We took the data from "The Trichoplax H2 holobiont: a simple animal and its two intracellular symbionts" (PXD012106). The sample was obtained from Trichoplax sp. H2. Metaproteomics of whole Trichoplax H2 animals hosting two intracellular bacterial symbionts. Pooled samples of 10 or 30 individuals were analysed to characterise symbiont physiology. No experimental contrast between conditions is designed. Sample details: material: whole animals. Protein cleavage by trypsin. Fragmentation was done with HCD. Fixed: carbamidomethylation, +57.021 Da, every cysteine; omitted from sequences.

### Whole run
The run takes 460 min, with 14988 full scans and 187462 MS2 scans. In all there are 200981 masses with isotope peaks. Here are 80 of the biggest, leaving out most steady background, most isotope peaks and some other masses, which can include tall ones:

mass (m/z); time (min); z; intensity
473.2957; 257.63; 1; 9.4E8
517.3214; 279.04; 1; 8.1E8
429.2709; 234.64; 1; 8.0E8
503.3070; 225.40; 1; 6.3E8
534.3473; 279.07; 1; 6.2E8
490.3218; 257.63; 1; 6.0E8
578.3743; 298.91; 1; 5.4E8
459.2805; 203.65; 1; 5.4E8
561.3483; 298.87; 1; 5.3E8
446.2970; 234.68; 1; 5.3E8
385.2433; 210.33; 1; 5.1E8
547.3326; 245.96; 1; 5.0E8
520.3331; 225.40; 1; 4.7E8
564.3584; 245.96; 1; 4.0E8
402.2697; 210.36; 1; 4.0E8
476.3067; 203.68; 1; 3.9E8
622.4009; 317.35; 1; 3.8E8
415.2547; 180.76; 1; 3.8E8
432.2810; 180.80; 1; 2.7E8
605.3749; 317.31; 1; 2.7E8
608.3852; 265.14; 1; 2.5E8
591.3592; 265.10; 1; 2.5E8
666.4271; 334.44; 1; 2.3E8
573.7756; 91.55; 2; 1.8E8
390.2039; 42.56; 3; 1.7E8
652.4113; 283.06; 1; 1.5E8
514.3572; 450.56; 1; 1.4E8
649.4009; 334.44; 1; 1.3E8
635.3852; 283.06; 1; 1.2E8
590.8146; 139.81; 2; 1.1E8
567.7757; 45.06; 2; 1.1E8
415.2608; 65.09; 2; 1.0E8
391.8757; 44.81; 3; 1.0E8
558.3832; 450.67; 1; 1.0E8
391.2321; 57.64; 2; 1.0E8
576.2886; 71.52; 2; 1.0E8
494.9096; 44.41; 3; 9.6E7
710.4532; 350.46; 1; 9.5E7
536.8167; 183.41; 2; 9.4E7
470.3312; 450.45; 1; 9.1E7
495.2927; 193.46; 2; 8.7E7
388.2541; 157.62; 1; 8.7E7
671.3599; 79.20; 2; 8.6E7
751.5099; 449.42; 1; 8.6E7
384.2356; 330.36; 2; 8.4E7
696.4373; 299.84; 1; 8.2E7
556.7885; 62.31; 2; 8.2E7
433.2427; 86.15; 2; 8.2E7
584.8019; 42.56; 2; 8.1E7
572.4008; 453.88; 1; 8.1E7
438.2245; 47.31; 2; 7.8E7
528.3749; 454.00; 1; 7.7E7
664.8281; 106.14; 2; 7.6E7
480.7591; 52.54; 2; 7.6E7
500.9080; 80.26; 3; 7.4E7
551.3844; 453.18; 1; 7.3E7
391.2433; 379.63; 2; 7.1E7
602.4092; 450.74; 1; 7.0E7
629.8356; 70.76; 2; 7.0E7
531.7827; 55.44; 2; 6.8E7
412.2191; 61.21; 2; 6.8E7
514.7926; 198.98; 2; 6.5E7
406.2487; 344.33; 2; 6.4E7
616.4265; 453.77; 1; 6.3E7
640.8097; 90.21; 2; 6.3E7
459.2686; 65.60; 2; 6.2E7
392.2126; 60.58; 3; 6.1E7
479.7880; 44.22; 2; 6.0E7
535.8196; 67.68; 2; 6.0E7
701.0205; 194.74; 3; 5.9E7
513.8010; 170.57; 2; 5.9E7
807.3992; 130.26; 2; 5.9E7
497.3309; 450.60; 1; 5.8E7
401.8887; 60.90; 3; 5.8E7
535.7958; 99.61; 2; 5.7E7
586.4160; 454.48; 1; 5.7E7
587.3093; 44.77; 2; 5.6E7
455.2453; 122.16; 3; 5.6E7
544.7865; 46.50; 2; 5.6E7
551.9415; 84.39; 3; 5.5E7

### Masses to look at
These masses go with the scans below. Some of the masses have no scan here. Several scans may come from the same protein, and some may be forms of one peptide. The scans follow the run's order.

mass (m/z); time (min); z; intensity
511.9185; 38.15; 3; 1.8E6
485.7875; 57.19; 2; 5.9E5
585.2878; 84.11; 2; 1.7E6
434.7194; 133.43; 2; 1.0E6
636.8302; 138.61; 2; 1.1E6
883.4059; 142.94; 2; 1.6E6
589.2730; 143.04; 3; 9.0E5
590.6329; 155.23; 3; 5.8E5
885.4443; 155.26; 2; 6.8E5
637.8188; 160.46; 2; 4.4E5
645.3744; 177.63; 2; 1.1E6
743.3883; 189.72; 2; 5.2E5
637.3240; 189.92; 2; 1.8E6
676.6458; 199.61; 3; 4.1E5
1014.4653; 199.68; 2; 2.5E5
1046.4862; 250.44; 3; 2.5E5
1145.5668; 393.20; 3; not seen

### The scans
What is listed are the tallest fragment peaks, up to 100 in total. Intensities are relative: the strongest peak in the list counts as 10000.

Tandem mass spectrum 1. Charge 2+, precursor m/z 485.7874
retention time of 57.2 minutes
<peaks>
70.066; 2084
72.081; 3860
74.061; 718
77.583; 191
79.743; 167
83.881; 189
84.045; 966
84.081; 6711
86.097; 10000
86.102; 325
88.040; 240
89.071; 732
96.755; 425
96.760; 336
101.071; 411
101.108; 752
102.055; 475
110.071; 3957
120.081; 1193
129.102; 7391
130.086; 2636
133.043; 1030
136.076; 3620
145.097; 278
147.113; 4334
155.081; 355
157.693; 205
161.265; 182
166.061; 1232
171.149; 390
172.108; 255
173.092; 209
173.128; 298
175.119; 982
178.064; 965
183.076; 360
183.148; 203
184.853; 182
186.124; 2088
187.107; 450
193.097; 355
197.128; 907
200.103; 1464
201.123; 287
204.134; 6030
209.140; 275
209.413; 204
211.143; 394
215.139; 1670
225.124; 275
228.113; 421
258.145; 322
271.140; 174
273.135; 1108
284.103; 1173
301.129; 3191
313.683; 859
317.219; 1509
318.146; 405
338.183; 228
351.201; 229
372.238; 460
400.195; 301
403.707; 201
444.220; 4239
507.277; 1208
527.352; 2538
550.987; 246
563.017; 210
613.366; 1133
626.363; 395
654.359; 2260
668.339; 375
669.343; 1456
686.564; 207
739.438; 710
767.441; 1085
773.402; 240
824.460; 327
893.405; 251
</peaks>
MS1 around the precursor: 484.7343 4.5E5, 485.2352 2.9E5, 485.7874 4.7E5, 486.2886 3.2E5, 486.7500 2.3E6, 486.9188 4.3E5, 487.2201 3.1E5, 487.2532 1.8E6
Peak annotations: 86.097 immonium L/I; 129.102 y1-H2O; 84.081 immonium K-NH3; 204.134 y2; 147.113 y1; 444.220 b4; 130.086 y1-NH3; 527.352 y5; 654.359 b6; 186.124 y2-H2O; 70.066 immonium P; 317.219 y3; 767.441 b7; 101.108 immonium K; 74.061 a1; 187.107 y2-NH3; 626.363 a6; 155.081 b2-H2O; 824.460 b8; 145.097 a2; 88.040 immonium D; 173.092 b2; 271.140 b5^2
First choice: TARDPLLGK
ID confidence: 99%
Protein: Cubilin (TRIADDRAFT_53561, B3RPJ1, Trichoplax adhaerens)

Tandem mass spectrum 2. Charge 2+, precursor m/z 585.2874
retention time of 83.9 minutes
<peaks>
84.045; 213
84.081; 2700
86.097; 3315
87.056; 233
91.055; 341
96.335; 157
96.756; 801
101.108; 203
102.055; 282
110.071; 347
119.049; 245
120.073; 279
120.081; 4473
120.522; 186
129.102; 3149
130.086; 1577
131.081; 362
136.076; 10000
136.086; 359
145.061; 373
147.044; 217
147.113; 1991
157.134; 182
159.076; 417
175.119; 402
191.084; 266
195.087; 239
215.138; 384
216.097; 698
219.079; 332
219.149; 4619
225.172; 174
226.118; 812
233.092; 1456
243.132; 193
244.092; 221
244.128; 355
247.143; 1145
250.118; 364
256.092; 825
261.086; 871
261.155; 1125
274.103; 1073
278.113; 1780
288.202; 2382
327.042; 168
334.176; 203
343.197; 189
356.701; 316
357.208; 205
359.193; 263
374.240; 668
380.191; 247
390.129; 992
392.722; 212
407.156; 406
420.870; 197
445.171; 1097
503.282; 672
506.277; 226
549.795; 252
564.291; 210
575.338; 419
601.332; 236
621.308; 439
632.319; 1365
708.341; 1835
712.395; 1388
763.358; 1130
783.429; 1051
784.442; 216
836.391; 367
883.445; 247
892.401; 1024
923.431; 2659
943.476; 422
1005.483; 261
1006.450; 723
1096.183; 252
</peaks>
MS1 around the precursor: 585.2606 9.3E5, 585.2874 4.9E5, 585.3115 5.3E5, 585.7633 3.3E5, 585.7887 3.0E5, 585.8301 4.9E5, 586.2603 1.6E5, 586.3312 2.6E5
Peak annotations: 219.149 a2; 120.081 immonium F; 923.431 y11; 708.341 y8; 247.143 b2; 226.118 internal VSG-H2O; 216.097 internal SGA; 621.308 y7; 175.119 y1; 836.391 y10; 244.128 internal VSG; 564.291 y6; 334.176 b3
First choice: FVSGASGGGAGFR
ID confidence: 99%
Protein: Cubilin (TRIADDRAFT_53561, B3RPJ1, Trichoplax adhaerens)
Further peaks fit a co-eluting peptide: YNEMEELNK (2+, m/z 585.26): 147.113 y1; 261.155 y2; 278.113 b2; 374.240 y3; 407.156 b3; 503.282 y4; 763.358 y6; 892.401 y7; 1006.450 y8

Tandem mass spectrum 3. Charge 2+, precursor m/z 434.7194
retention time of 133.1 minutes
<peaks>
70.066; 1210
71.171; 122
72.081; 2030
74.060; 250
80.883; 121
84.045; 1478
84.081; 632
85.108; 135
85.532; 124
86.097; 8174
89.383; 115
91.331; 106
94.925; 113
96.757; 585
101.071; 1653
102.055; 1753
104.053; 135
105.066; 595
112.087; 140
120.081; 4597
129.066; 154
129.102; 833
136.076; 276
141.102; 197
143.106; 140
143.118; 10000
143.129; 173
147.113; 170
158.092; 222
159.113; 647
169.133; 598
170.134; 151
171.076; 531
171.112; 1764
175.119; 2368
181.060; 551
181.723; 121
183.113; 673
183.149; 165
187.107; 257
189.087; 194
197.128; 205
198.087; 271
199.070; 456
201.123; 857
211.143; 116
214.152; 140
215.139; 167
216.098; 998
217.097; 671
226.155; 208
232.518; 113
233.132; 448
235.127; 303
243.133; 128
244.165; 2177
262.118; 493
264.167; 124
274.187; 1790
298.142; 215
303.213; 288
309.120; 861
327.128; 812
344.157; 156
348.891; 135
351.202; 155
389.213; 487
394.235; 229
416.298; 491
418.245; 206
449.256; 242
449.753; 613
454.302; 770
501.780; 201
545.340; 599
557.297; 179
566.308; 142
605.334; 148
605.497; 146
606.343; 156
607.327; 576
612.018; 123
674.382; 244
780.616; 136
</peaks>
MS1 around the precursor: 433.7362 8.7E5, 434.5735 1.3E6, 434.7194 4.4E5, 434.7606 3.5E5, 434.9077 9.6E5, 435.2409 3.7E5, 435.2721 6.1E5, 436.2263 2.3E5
Peak annotations: 120.081 immonium F; 175.119 y1; 72.081 immonium V; 274.187 y2; 262.118 b2; 389.213 y3; 158.092 y1-NH3; 112.087 immonium R-NH3
First choice: FNAFDVR
ID confidence: 75%
Protein: Cubilin (TRIADDRAFT_53561, B3RPJ1, Trichoplax adhaerens), if the peptide is right

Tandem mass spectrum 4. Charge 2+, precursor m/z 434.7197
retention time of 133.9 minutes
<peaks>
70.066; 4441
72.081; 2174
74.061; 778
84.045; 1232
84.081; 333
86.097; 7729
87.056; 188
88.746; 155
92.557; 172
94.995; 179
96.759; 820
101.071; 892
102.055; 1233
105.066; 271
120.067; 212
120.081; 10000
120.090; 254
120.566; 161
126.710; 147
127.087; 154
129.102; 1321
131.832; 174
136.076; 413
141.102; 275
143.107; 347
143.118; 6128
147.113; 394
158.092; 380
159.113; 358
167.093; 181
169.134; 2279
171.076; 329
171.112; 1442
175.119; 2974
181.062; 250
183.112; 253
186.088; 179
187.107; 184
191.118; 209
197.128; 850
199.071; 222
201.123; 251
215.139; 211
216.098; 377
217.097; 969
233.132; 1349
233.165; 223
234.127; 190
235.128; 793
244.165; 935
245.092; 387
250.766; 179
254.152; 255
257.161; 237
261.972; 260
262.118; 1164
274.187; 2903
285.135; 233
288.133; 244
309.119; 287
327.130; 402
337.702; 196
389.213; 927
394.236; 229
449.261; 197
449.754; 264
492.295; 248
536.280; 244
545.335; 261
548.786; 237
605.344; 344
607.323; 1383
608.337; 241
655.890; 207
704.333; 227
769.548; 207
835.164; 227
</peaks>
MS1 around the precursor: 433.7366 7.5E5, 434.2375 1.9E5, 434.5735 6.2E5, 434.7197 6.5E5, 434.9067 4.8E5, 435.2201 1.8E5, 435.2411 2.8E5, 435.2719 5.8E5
Peak annotations: 120.081 immonium F; 175.119 y1; 274.187 y2; 72.081 immonium V; 607.323 y5; 262.118 b2; 389.213 y3; 245.092 b2-NH3; 158.092 y1-NH3; 536.280 y4; 257.161 y2-NH3; 704.333 y6-NH3; 87.056 immonium N
First choice: FNAFDVR
ID confidence: 99%
Protein: Cubilin (TRIADDRAFT_53561, B3RPJ1, Trichoplax adhaerens)

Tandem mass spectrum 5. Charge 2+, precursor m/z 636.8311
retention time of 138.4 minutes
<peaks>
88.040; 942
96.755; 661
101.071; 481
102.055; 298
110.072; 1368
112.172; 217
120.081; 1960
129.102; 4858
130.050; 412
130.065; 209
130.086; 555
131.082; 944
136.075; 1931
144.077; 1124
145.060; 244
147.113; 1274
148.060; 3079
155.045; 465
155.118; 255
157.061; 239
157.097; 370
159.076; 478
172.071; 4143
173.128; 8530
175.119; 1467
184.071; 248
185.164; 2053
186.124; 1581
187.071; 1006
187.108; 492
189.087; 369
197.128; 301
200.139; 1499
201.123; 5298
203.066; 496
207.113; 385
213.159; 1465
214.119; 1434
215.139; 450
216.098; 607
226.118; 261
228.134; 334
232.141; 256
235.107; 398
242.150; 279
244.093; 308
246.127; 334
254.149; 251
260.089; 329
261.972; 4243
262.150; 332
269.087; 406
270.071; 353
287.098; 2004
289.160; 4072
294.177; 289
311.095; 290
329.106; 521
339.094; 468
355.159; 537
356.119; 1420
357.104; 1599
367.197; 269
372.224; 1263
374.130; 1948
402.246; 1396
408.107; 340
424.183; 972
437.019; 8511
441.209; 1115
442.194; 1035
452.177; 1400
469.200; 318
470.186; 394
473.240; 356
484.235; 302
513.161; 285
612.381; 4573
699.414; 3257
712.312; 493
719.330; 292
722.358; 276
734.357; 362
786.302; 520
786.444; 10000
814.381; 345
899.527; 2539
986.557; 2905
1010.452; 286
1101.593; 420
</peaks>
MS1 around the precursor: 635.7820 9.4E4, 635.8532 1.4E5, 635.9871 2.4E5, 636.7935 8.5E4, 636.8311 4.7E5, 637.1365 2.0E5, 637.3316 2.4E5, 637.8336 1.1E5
Peak annotations: 786.444 y8; 612.381 y6; 172.071 b2; 289.160 y3; 699.414 y7; 986.557 y10; 899.527 y9; 287.098 b3; 374.130 b4; 357.104 b4-NH3; 175.119 y1; 356.119 b4-H2O; 402.246 y4; 144.077 a2; 88.040 immonium D; 155.045 b2-NH3; 1101.593 y11; 269.087 b3-H2O; 470.186 b5-NH3; 270.071 b3-NH3; 228.134 internal IGG; 260.089 internal GDS; 469.200 b5-H2O; 232.141 y2
First choice: NGDSLSSPIIGGR
ID confidence: 99%
Protein: Cubilin (TRIADDRAFT_53561, B3RPJ1, Trichoplax adhaerens)

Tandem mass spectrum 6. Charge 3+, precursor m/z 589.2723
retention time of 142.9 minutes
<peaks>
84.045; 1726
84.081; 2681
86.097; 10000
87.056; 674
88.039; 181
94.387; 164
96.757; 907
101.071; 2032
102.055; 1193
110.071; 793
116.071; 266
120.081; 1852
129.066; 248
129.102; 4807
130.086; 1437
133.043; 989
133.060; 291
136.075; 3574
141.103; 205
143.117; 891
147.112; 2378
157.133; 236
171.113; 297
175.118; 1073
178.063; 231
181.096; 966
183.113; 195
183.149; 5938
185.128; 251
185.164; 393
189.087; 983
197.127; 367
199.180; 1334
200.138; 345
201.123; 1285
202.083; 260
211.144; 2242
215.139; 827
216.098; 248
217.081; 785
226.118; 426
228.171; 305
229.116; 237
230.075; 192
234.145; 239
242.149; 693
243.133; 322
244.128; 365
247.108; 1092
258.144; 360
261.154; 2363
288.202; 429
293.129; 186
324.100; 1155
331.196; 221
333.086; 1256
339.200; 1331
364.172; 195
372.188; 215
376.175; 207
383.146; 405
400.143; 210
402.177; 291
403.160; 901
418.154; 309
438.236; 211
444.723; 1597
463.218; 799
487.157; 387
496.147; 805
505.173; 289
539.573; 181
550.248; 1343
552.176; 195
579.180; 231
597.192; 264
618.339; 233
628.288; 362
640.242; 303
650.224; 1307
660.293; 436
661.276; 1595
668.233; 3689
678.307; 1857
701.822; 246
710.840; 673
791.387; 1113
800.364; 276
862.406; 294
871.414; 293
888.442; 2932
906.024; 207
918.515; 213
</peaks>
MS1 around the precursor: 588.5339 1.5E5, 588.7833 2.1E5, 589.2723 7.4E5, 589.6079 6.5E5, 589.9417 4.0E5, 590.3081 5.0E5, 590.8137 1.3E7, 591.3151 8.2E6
Peak annotations: 86.097 immonium L/I; 183.149 internal PL-CO; 129.102 y1-H2O; 668.233 b6; 136.075 immonium Y; 888.442 y8; 84.081 immonium K-NH3; 147.112 y1; 261.154 y2; 211.144 internal PL; 101.071 immonium Q; 678.307 y6; 84.045 immonium Q-NH3; 444.723 y8^2; 661.276 y6-NH3; 130.086 y1-NH3; 550.248 y5; 339.200 internal PIQ; 650.224 b6-H2O; 333.086 internal CGD; 324.100 b2; 791.387 y7; 133.043 immonium C(cam); 189.087 internal DT-CO; 496.147 b4; 463.218 y4; 217.081 internal DT; 242.149 internal IQ; 87.056 immonium N; 660.293 y6-H2O; 244.128 y2-NH3; 628.288 internal PIQSSD; 418.154 internal QSSD; 640.242 a6; 871.414 y8-NH3; 597.192 b5; 202.083 internal DN-CO; 216.098 internal QS; 579.180 b5-H2O; 230.075 internal DN; 88.039 immonium D
First choice: YCGDTAPLPIQSSDNK
ID confidence: 99%
Protein: Cubilin (TRIADDRAFT_53561, B3RPJ1, Trichoplax adhaerens)

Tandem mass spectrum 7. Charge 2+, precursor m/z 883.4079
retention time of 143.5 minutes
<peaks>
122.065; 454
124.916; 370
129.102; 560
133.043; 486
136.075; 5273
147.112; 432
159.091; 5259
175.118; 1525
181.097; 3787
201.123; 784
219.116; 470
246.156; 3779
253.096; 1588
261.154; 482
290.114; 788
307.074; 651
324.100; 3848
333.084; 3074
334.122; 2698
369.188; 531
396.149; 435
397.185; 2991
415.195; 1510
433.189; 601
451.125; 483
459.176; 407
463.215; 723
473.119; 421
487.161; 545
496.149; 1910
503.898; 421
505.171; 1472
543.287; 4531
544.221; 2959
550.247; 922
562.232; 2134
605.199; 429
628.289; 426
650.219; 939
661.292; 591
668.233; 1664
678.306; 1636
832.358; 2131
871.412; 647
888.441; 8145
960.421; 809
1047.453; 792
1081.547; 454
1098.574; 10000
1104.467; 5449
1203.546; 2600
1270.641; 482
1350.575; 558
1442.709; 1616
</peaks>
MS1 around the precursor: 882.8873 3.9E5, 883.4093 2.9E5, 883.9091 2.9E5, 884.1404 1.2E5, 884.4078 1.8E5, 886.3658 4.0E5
The same neutral mass as scan 6, at another charge. Shared peaks include that scan's b4, b6, y1, y2, y4, y5, y6 and y8.
Peak annotations: 1098.574 y10; 888.441 y8; 136.075 immonium Y; 324.100 b2; 333.084 internal CGD; 496.149 b4; 668.233 b6; 678.306 y6; 1442.709 y14; 650.219 b6-H2O; 550.247 y5; 463.215 y4; 871.412 y8-NH3; 129.102 y1-H2O; 133.043 immonium C(cam); 1270.641 y12; 261.154 y2; 1081.547 y10-NH3; 147.112 y1; 628.289 internal PIQSSD
First choice: YCGDTAPLPIQSSDNK
ID confidence: 99%
Protein: Cubilin (TRIADDRAFT_53561, B3RPJ1, Trichoplax adhaerens)
Further peaks fit a co-eluting peptide: EVWM(+15.99)VGSQCEPAEAR (2+, m/z 882.89): 175.118 y1; 246.156 y2; 415.195 b3; 543.287 y5; 562.232 b4; 832.358 y7; 960.421 y8; 1047.453 y9; 1104.467 y10; 1203.546 y11; 1350.575 y12

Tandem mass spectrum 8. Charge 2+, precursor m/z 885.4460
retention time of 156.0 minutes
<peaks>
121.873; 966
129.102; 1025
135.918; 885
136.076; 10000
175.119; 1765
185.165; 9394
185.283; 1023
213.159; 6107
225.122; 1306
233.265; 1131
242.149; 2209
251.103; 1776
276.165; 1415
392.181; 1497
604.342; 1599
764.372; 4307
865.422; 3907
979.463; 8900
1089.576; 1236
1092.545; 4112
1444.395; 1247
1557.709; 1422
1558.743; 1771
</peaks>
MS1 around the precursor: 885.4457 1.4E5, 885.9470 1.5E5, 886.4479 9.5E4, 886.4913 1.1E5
Peak annotations: 136.076 immonium Y; 185.165 a2; 979.463 y9; 213.159 b2; 764.372 y7; 1092.545 y10; 865.422 y8; 242.149 internal QL; 251.103 internal YS; 175.119 y1; 604.342 y6; 276.165 y2
First choice: LVYSSQLNTCGGTLTR
ID confidence: 99%
Protein: Cubilin (TRIADDRAFT_53561, B3RPJ1, Trichoplax adhaerens)

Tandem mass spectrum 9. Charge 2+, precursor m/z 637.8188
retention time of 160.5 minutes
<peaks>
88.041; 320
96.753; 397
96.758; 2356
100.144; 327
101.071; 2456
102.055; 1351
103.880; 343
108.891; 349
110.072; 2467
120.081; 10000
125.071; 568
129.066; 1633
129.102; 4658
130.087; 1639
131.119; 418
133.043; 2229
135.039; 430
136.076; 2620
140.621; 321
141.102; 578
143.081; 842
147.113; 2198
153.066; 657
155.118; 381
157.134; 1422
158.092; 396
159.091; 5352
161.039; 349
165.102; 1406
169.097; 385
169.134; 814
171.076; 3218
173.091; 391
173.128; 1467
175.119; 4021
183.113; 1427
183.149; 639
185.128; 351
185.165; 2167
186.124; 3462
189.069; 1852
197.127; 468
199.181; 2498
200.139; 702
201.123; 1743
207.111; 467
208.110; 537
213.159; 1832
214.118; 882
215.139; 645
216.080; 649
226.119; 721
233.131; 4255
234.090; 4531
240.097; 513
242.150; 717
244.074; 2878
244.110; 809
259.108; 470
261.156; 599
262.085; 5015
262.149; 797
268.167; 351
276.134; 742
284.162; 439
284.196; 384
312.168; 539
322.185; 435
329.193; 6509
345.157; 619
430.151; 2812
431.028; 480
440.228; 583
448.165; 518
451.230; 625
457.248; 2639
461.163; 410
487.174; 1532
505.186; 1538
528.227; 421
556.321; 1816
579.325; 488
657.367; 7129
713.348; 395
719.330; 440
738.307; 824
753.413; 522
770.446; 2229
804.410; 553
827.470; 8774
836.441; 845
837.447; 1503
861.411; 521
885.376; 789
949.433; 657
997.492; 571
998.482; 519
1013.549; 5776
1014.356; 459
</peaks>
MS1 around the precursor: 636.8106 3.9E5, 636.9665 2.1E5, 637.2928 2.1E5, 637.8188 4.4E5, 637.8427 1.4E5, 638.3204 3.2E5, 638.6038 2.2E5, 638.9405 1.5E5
Peak annotations: 827.470 y8; 657.367 y6; 329.193 y3; 1013.549 y9; 159.091 immonium W; 262.085 b2; 234.090 a2; 175.119 y1; 244.074 b2-H2O; 430.151 b3-H2O; 457.248 y4; 101.071 immonium Q; 133.043 a1; 770.446 y7; 556.321 y5; 201.123 internal TV; 505.186 b4; 487.174 b4-H2O; 173.128 internal TV-CO; 183.113 internal TV-H2O; 244.110 internal WG; 226.119 internal QP; 215.139 internal IT; 345.157 internal TWG; 440.228 y4-NH3; 312.168 y3-NH3; 448.165 b3; 197.127 internal IT-H2O; 158.092 y1-NH3
First choice: CTWGITVQPGR
ID confidence: 99%
Protein: Cubilin (TRIADDRAFT_53561, B3RPJ1, Trichoplax adhaerens)

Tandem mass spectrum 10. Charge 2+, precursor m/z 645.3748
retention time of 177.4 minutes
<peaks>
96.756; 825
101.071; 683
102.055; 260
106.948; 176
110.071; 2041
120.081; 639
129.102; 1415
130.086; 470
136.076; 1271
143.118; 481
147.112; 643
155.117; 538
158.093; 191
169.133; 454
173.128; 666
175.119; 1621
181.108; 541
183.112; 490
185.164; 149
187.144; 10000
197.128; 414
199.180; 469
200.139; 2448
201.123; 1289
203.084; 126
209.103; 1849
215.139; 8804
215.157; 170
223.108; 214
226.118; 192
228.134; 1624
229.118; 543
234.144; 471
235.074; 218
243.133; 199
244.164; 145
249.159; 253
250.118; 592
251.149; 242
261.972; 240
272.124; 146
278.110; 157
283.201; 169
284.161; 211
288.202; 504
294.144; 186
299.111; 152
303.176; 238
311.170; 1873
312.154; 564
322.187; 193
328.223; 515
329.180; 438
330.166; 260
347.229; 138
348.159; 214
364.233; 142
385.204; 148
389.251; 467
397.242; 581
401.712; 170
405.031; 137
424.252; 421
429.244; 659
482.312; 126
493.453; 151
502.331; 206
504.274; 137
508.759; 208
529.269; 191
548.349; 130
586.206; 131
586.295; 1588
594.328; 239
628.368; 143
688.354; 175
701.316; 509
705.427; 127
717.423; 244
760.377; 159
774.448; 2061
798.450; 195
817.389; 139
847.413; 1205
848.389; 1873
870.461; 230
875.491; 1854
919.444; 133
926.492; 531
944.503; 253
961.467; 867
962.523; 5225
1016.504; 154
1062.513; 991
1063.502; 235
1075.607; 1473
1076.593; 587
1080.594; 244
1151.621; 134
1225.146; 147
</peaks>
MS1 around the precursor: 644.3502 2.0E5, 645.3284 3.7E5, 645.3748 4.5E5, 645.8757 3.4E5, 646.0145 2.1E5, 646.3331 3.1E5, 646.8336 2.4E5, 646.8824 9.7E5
Peak annotations: 187.144 a2; 215.139 b2; 962.523 y9; 774.448 y7; 311.170 internal SQL-H2O; 875.491 y8; 175.119 y1; 1075.607 y10; 201.123 internal IS; 101.071 immonium Q; 173.128 internal IS-CO; 429.244 y8-H2O^2; 397.242 b4-H2O; 328.223 b3; 288.202 y2; 183.112 internal IS-H2O; 389.251 y3; 329.180 internal SQL; 197.128 b2-H2O; 717.423 y6; 502.331 y4; 158.093 y1-NH3
First choice: TLISTGSQLTLR
ID confidence: 99%
Protein: Cubilin (TRIADDRAFT_53561, B3RPJ1, Trichoplax adhaerens)

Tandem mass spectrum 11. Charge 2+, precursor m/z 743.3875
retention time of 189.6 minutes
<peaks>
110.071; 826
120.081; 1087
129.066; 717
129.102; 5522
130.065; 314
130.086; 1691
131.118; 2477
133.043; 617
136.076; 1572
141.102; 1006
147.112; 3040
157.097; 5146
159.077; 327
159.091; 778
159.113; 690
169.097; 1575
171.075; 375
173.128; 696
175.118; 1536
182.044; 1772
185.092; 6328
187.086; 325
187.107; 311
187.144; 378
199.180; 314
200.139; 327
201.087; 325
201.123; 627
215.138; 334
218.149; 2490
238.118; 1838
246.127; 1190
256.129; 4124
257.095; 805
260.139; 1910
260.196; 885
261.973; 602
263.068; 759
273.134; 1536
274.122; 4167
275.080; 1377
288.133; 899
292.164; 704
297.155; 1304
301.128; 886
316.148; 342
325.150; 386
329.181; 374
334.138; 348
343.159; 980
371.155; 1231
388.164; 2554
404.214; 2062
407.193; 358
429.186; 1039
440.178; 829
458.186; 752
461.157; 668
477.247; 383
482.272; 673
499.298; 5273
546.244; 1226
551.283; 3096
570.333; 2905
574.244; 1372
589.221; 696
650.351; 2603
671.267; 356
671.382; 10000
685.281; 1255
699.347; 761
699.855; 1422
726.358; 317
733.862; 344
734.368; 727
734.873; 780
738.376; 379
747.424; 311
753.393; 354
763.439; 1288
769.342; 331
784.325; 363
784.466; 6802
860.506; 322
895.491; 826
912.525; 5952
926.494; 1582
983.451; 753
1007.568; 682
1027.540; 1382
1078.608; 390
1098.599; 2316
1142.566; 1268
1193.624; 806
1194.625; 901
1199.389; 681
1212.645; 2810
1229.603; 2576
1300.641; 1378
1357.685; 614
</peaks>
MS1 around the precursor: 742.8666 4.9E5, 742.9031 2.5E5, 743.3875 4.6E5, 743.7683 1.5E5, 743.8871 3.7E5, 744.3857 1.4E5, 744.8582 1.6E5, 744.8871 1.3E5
Peak annotations: 671.382 y7; 784.466 y8; 912.525 y9; 499.298 y5; 274.122 b2; 570.333 y6; 1212.645 y11; 388.164 b3; 1098.599 y10; 175.118 y1; 574.244 b4; 297.155 internal APAG; 685.281 b5-NH3; 546.244 a4; 246.127 a2; 429.186 internal NWQ; 1194.625 y11-H2O; 895.491 y9-NH3; 734.873 parent-NH3^2; 159.091 immonium W; 589.221 internal CNWQ; 482.272 y5-NH3; 461.157 internal CNW; 133.043 immonium C(cam)
First choice: LCNWQITAPAGVR
ID confidence: 99%
Protein: Cubilin (TRIADDRAFT_53561, B3RPJ1, Trichoplax adhaerens)
Further peaks fit a co-eluting peptide: SPASDTYIVFGEAK (2+, m/z 742.87): 147.112 y1; 185.092 b2; 218.149 y2; 256.129 b3; 343.159 b4; 404.214 y4; 458.186 b5; 551.283 y5; 650.351 y6; 926.494 y8; 1027.540 y9; 1142.566 y10; 1229.603 y11; 1300.641 y12

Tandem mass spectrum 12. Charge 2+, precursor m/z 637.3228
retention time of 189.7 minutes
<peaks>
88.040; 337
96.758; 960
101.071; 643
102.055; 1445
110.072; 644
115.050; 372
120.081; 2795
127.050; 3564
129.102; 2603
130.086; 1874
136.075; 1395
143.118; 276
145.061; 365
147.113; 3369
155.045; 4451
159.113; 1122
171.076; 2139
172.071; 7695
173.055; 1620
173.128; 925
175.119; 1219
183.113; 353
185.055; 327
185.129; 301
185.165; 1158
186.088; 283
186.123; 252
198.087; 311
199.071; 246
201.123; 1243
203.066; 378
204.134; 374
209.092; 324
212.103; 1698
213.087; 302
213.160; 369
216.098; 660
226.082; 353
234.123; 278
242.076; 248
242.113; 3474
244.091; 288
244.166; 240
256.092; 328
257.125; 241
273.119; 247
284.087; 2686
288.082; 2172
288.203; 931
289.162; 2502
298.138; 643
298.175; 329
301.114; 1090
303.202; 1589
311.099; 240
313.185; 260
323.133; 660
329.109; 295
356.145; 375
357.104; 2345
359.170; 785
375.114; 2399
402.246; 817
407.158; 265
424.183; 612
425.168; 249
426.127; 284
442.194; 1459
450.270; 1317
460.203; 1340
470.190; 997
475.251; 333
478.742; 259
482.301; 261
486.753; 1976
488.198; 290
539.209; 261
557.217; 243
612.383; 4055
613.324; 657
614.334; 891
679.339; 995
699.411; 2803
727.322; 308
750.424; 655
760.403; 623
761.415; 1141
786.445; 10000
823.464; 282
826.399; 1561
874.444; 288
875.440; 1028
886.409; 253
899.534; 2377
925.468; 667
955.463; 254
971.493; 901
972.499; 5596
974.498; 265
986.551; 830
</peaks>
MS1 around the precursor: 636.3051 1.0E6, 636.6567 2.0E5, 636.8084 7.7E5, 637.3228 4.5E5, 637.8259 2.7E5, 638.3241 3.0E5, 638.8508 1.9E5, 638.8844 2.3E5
Against scan 5, this peptide measures about 0.98 Da heavier. Recurring here: scan 5's y1, y3, y4, y6, y7, y8 and y9. Shifted by that mass: that scan's b2 to 173.055, b3 to 288.082, b4 to 375.114.
Peak annotations: 786.445 y8; 155.045 b2-H2O; 612.383 y6; 699.411 y7; 289.162 y3; 375.114 b4; 899.534 y9; 357.104 b4-H2O; 288.082 b3; 173.055 b2; 460.203 a5; 450.270 y9^2; 175.119 y1; 470.190 b5-H2O; 402.246 y4; 145.061 a2; 88.040 a1; 298.175 internal SPI; 488.198 b5; 557.217 b6-H2O
First choice: N(+0.98)GDSLSSPIIGGR
ID confidence: 98%
Protein: Cubilin (TRIADDRAFT_53561, B3RPJ1, Trichoplax adhaerens)

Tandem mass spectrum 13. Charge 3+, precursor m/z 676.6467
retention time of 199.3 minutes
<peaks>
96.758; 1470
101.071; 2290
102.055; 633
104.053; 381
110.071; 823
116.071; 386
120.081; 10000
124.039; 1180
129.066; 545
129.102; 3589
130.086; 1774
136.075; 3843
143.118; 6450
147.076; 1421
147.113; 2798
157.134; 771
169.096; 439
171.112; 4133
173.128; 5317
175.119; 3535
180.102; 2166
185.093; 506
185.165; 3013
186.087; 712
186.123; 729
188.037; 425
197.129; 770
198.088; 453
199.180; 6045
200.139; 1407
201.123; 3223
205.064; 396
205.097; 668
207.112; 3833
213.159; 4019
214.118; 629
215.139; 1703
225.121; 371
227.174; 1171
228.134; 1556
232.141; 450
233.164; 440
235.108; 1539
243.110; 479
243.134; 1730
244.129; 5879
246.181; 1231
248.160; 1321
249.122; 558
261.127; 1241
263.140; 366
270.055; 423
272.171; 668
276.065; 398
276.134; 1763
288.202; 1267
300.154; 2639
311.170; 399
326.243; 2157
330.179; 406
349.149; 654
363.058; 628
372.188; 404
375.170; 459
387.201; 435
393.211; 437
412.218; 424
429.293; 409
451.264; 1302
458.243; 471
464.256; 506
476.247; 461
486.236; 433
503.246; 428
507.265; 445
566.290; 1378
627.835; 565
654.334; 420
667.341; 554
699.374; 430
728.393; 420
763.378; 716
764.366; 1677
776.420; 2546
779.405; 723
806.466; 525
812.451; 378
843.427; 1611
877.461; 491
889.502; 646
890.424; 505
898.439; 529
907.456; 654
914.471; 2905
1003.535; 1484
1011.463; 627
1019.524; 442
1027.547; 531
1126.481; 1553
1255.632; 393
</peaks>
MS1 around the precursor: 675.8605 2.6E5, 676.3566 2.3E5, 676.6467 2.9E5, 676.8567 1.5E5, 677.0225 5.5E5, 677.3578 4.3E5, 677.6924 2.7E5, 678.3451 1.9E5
Peak annotations: 120.081 immonium F; 136.075 immonium Y; 207.112 a2; 175.119 y1; 101.071 immonium Q; 235.108 b2; 566.290 y4; 451.264 y3; 288.202 y2; 779.405 y6; 349.149 b3; 907.456 y7; 102.055 immonium E; 890.424 y7-NH3
First choice: SFNLEAGQNCQNVDYLR
ID confidence: 99%
Protein: Cubilin (TRIADDRAFT_53561, B3RPJ1, Trichoplax adhaerens)

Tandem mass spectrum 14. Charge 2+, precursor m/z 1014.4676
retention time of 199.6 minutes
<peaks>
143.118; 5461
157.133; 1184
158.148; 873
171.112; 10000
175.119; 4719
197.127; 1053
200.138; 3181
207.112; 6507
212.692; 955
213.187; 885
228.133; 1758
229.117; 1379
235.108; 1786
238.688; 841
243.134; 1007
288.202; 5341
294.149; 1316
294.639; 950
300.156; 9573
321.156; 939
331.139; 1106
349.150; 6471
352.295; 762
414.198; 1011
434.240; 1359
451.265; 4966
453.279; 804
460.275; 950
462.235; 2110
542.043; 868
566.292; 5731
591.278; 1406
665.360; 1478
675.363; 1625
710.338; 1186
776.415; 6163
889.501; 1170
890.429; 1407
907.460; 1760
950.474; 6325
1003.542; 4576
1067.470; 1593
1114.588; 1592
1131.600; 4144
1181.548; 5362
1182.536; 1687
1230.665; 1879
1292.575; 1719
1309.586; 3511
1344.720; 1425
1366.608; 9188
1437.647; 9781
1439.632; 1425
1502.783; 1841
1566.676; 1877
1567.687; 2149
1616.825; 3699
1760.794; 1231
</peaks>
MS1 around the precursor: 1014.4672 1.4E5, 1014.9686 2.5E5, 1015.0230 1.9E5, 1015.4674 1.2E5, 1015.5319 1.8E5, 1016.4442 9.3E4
The same neutral mass as scan 13, in a different charge state and at about the same time. Shared peaks include scan 13's b2, b3, y1, y2, y3, y4 and y7.
Peak annotations: 1437.647 y12; 1366.608 y11; 207.112 a2; 349.150 b3; 566.292 y4; 1181.548 y9; 288.202 y2; 451.265 y3; 175.119 y1; 1309.586 y10; 200.138 internal NL-CO; 1567.687 y13 13C; 462.235 b4; 1566.676 y13; 235.108 b2; 907.460 y7; 228.133 internal NL; 1292.575 y10-NH3; 665.360 y5; 890.429 y7-NH3; 591.278 b5; 434.240 y3-NH3; 331.139 b3-H2O; 243.134 internal LE; 321.156 a3
First choice: SFNLEAGQNCQNVDYLR
ID confidence: 99%
Protein: Cubilin (TRIADDRAFT_53561, B3RPJ1, Trichoplax adhaerens)
Further peaks fit a co-eluting peptide: AVEINGTNVQNLTTNDVVK (2+, m/z 1015.03): 171.112 b2; 300.156 b3; 460.275 y4; 675.363 y6; 776.415 y7; 889.501 y8; 1003.542 y9; 1131.600 y10; 1230.665 y11; 1502.783 y14; 1616.825 y15

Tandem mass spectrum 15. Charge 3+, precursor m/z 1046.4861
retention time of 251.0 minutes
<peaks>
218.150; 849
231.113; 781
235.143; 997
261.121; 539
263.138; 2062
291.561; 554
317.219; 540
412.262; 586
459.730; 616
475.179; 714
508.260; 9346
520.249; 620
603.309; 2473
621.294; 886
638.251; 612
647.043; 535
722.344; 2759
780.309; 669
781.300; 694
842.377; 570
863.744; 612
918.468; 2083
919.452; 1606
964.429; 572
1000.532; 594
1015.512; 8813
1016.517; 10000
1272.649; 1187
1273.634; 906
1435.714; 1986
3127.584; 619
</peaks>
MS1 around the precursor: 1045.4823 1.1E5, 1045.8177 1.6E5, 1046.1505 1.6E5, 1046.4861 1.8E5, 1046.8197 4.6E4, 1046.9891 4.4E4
Peak annotations: 1016.517 y10 13C; 508.260 y10^2; 1015.512 y10; 722.344 y7; 918.468 y9; 263.138 b2; 235.143 a2; 621.294 y6; 520.249 y5; 459.730 y9^2; 261.121 internal PY
First choice: VYLGGSTTDSPYVDYCGGNLPPVTTSSGNR at M+3
ID confidence: 55%
Protein: Cubilin (TRIADDRAFT_53561, B3RPJ1, Trichoplax adhaerens), if the peptide is right

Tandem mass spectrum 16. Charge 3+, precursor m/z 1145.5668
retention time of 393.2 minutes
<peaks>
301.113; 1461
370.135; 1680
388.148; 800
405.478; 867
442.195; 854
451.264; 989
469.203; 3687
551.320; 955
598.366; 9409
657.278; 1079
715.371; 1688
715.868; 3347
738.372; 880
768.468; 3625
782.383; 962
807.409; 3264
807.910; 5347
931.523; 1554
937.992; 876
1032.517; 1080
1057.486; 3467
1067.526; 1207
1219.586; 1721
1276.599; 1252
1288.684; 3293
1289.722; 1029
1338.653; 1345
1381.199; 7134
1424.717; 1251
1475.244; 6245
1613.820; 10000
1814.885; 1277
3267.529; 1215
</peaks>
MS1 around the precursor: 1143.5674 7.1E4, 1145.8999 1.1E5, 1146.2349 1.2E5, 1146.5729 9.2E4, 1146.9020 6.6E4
Peak annotations: 1381.199 y25^2; 1475.244 y27^2; 807.910 y14^2; 469.203 b5-NH3; 715.868 y12^2; 1219.586 y22^2; 370.135 b4-NH3; 1424.717 y26^2; 1032.517 y8; 657.278 b7-NH3; 451.264 y3
First choice: NGQSVTSPLLGTFCGTTVPSPITSSEN(+0.98)HLYIR
ID confidence: 65%
Protein: Cubilin (TRIADDRAFT_53561, B3RPJ1, Trichoplax adhaerens), if the peptide is right

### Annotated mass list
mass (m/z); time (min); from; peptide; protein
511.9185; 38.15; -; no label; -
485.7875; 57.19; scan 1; TARDPLLGK; Cubilin (B3RPJ1)
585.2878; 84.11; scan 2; FVSGASGGGAGFR; Cubilin (B3RPJ1)
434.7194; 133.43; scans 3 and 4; FNAFDVR; Cubilin (B3RPJ1)
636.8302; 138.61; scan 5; NGDSLSSPIIGGR; Cubilin (B3RPJ1)
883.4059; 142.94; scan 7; YCGDTAPLPIQSSDNK; Cubilin (B3RPJ1)
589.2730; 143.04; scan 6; YCGDTAPLPIQSSDNK; Cubilin (B3RPJ1)
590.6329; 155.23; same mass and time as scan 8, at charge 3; LVYSSQLNTCGGTLTR; Cubilin (B3RPJ1)
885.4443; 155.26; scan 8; LVYSSQLNTCGGTLTR; Cubilin (B3RPJ1)
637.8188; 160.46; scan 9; CTWGITVQPGR; Cubilin (B3RPJ1)
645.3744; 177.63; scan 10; TLISTGSQLTLR; Cubilin (B3RPJ1)
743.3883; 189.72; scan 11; LCNWQITAPAGVR; Cubilin (B3RPJ1)
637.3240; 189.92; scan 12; N(+0.98)GDSLSSPIIGGR; Cubilin (B3RPJ1)
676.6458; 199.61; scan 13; SFNLEAGQNCQNVDYLR; Cubilin (B3RPJ1)
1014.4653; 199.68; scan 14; SFNLEAGQNCQNVDYLR; Cubilin (B3RPJ1)
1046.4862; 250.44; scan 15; VYLGGSTTDSPYVDYCGGNLPPVTTSSGNR at M+3 (uncertain); Cubilin (B3RPJ1), if the peptide is right
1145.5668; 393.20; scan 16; NGQSVTSPLLGTFCGTTVPSPITSSEN(+0.98)HLYIR (uncertain); Cubilin (B3RPJ1), if the peptide is right

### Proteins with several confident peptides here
- Scans 1, 2, 4, 5, 6, 7, 8, 9, 10, 11, 12, 13 and 14: 10 peptides of Cubilin (TRIADDRAFT_53561, B3RPJ1, Trichoplax adhaerens). These scans cover residues 1724-1739, 1871-1883, 1888-1894, 2142-2170, 2175-2187, 2264-2272, 2454-2464, 2630-2641 and 2705-2721 of its 3339 residues. Scans 3, 15 and 16 may belong here too.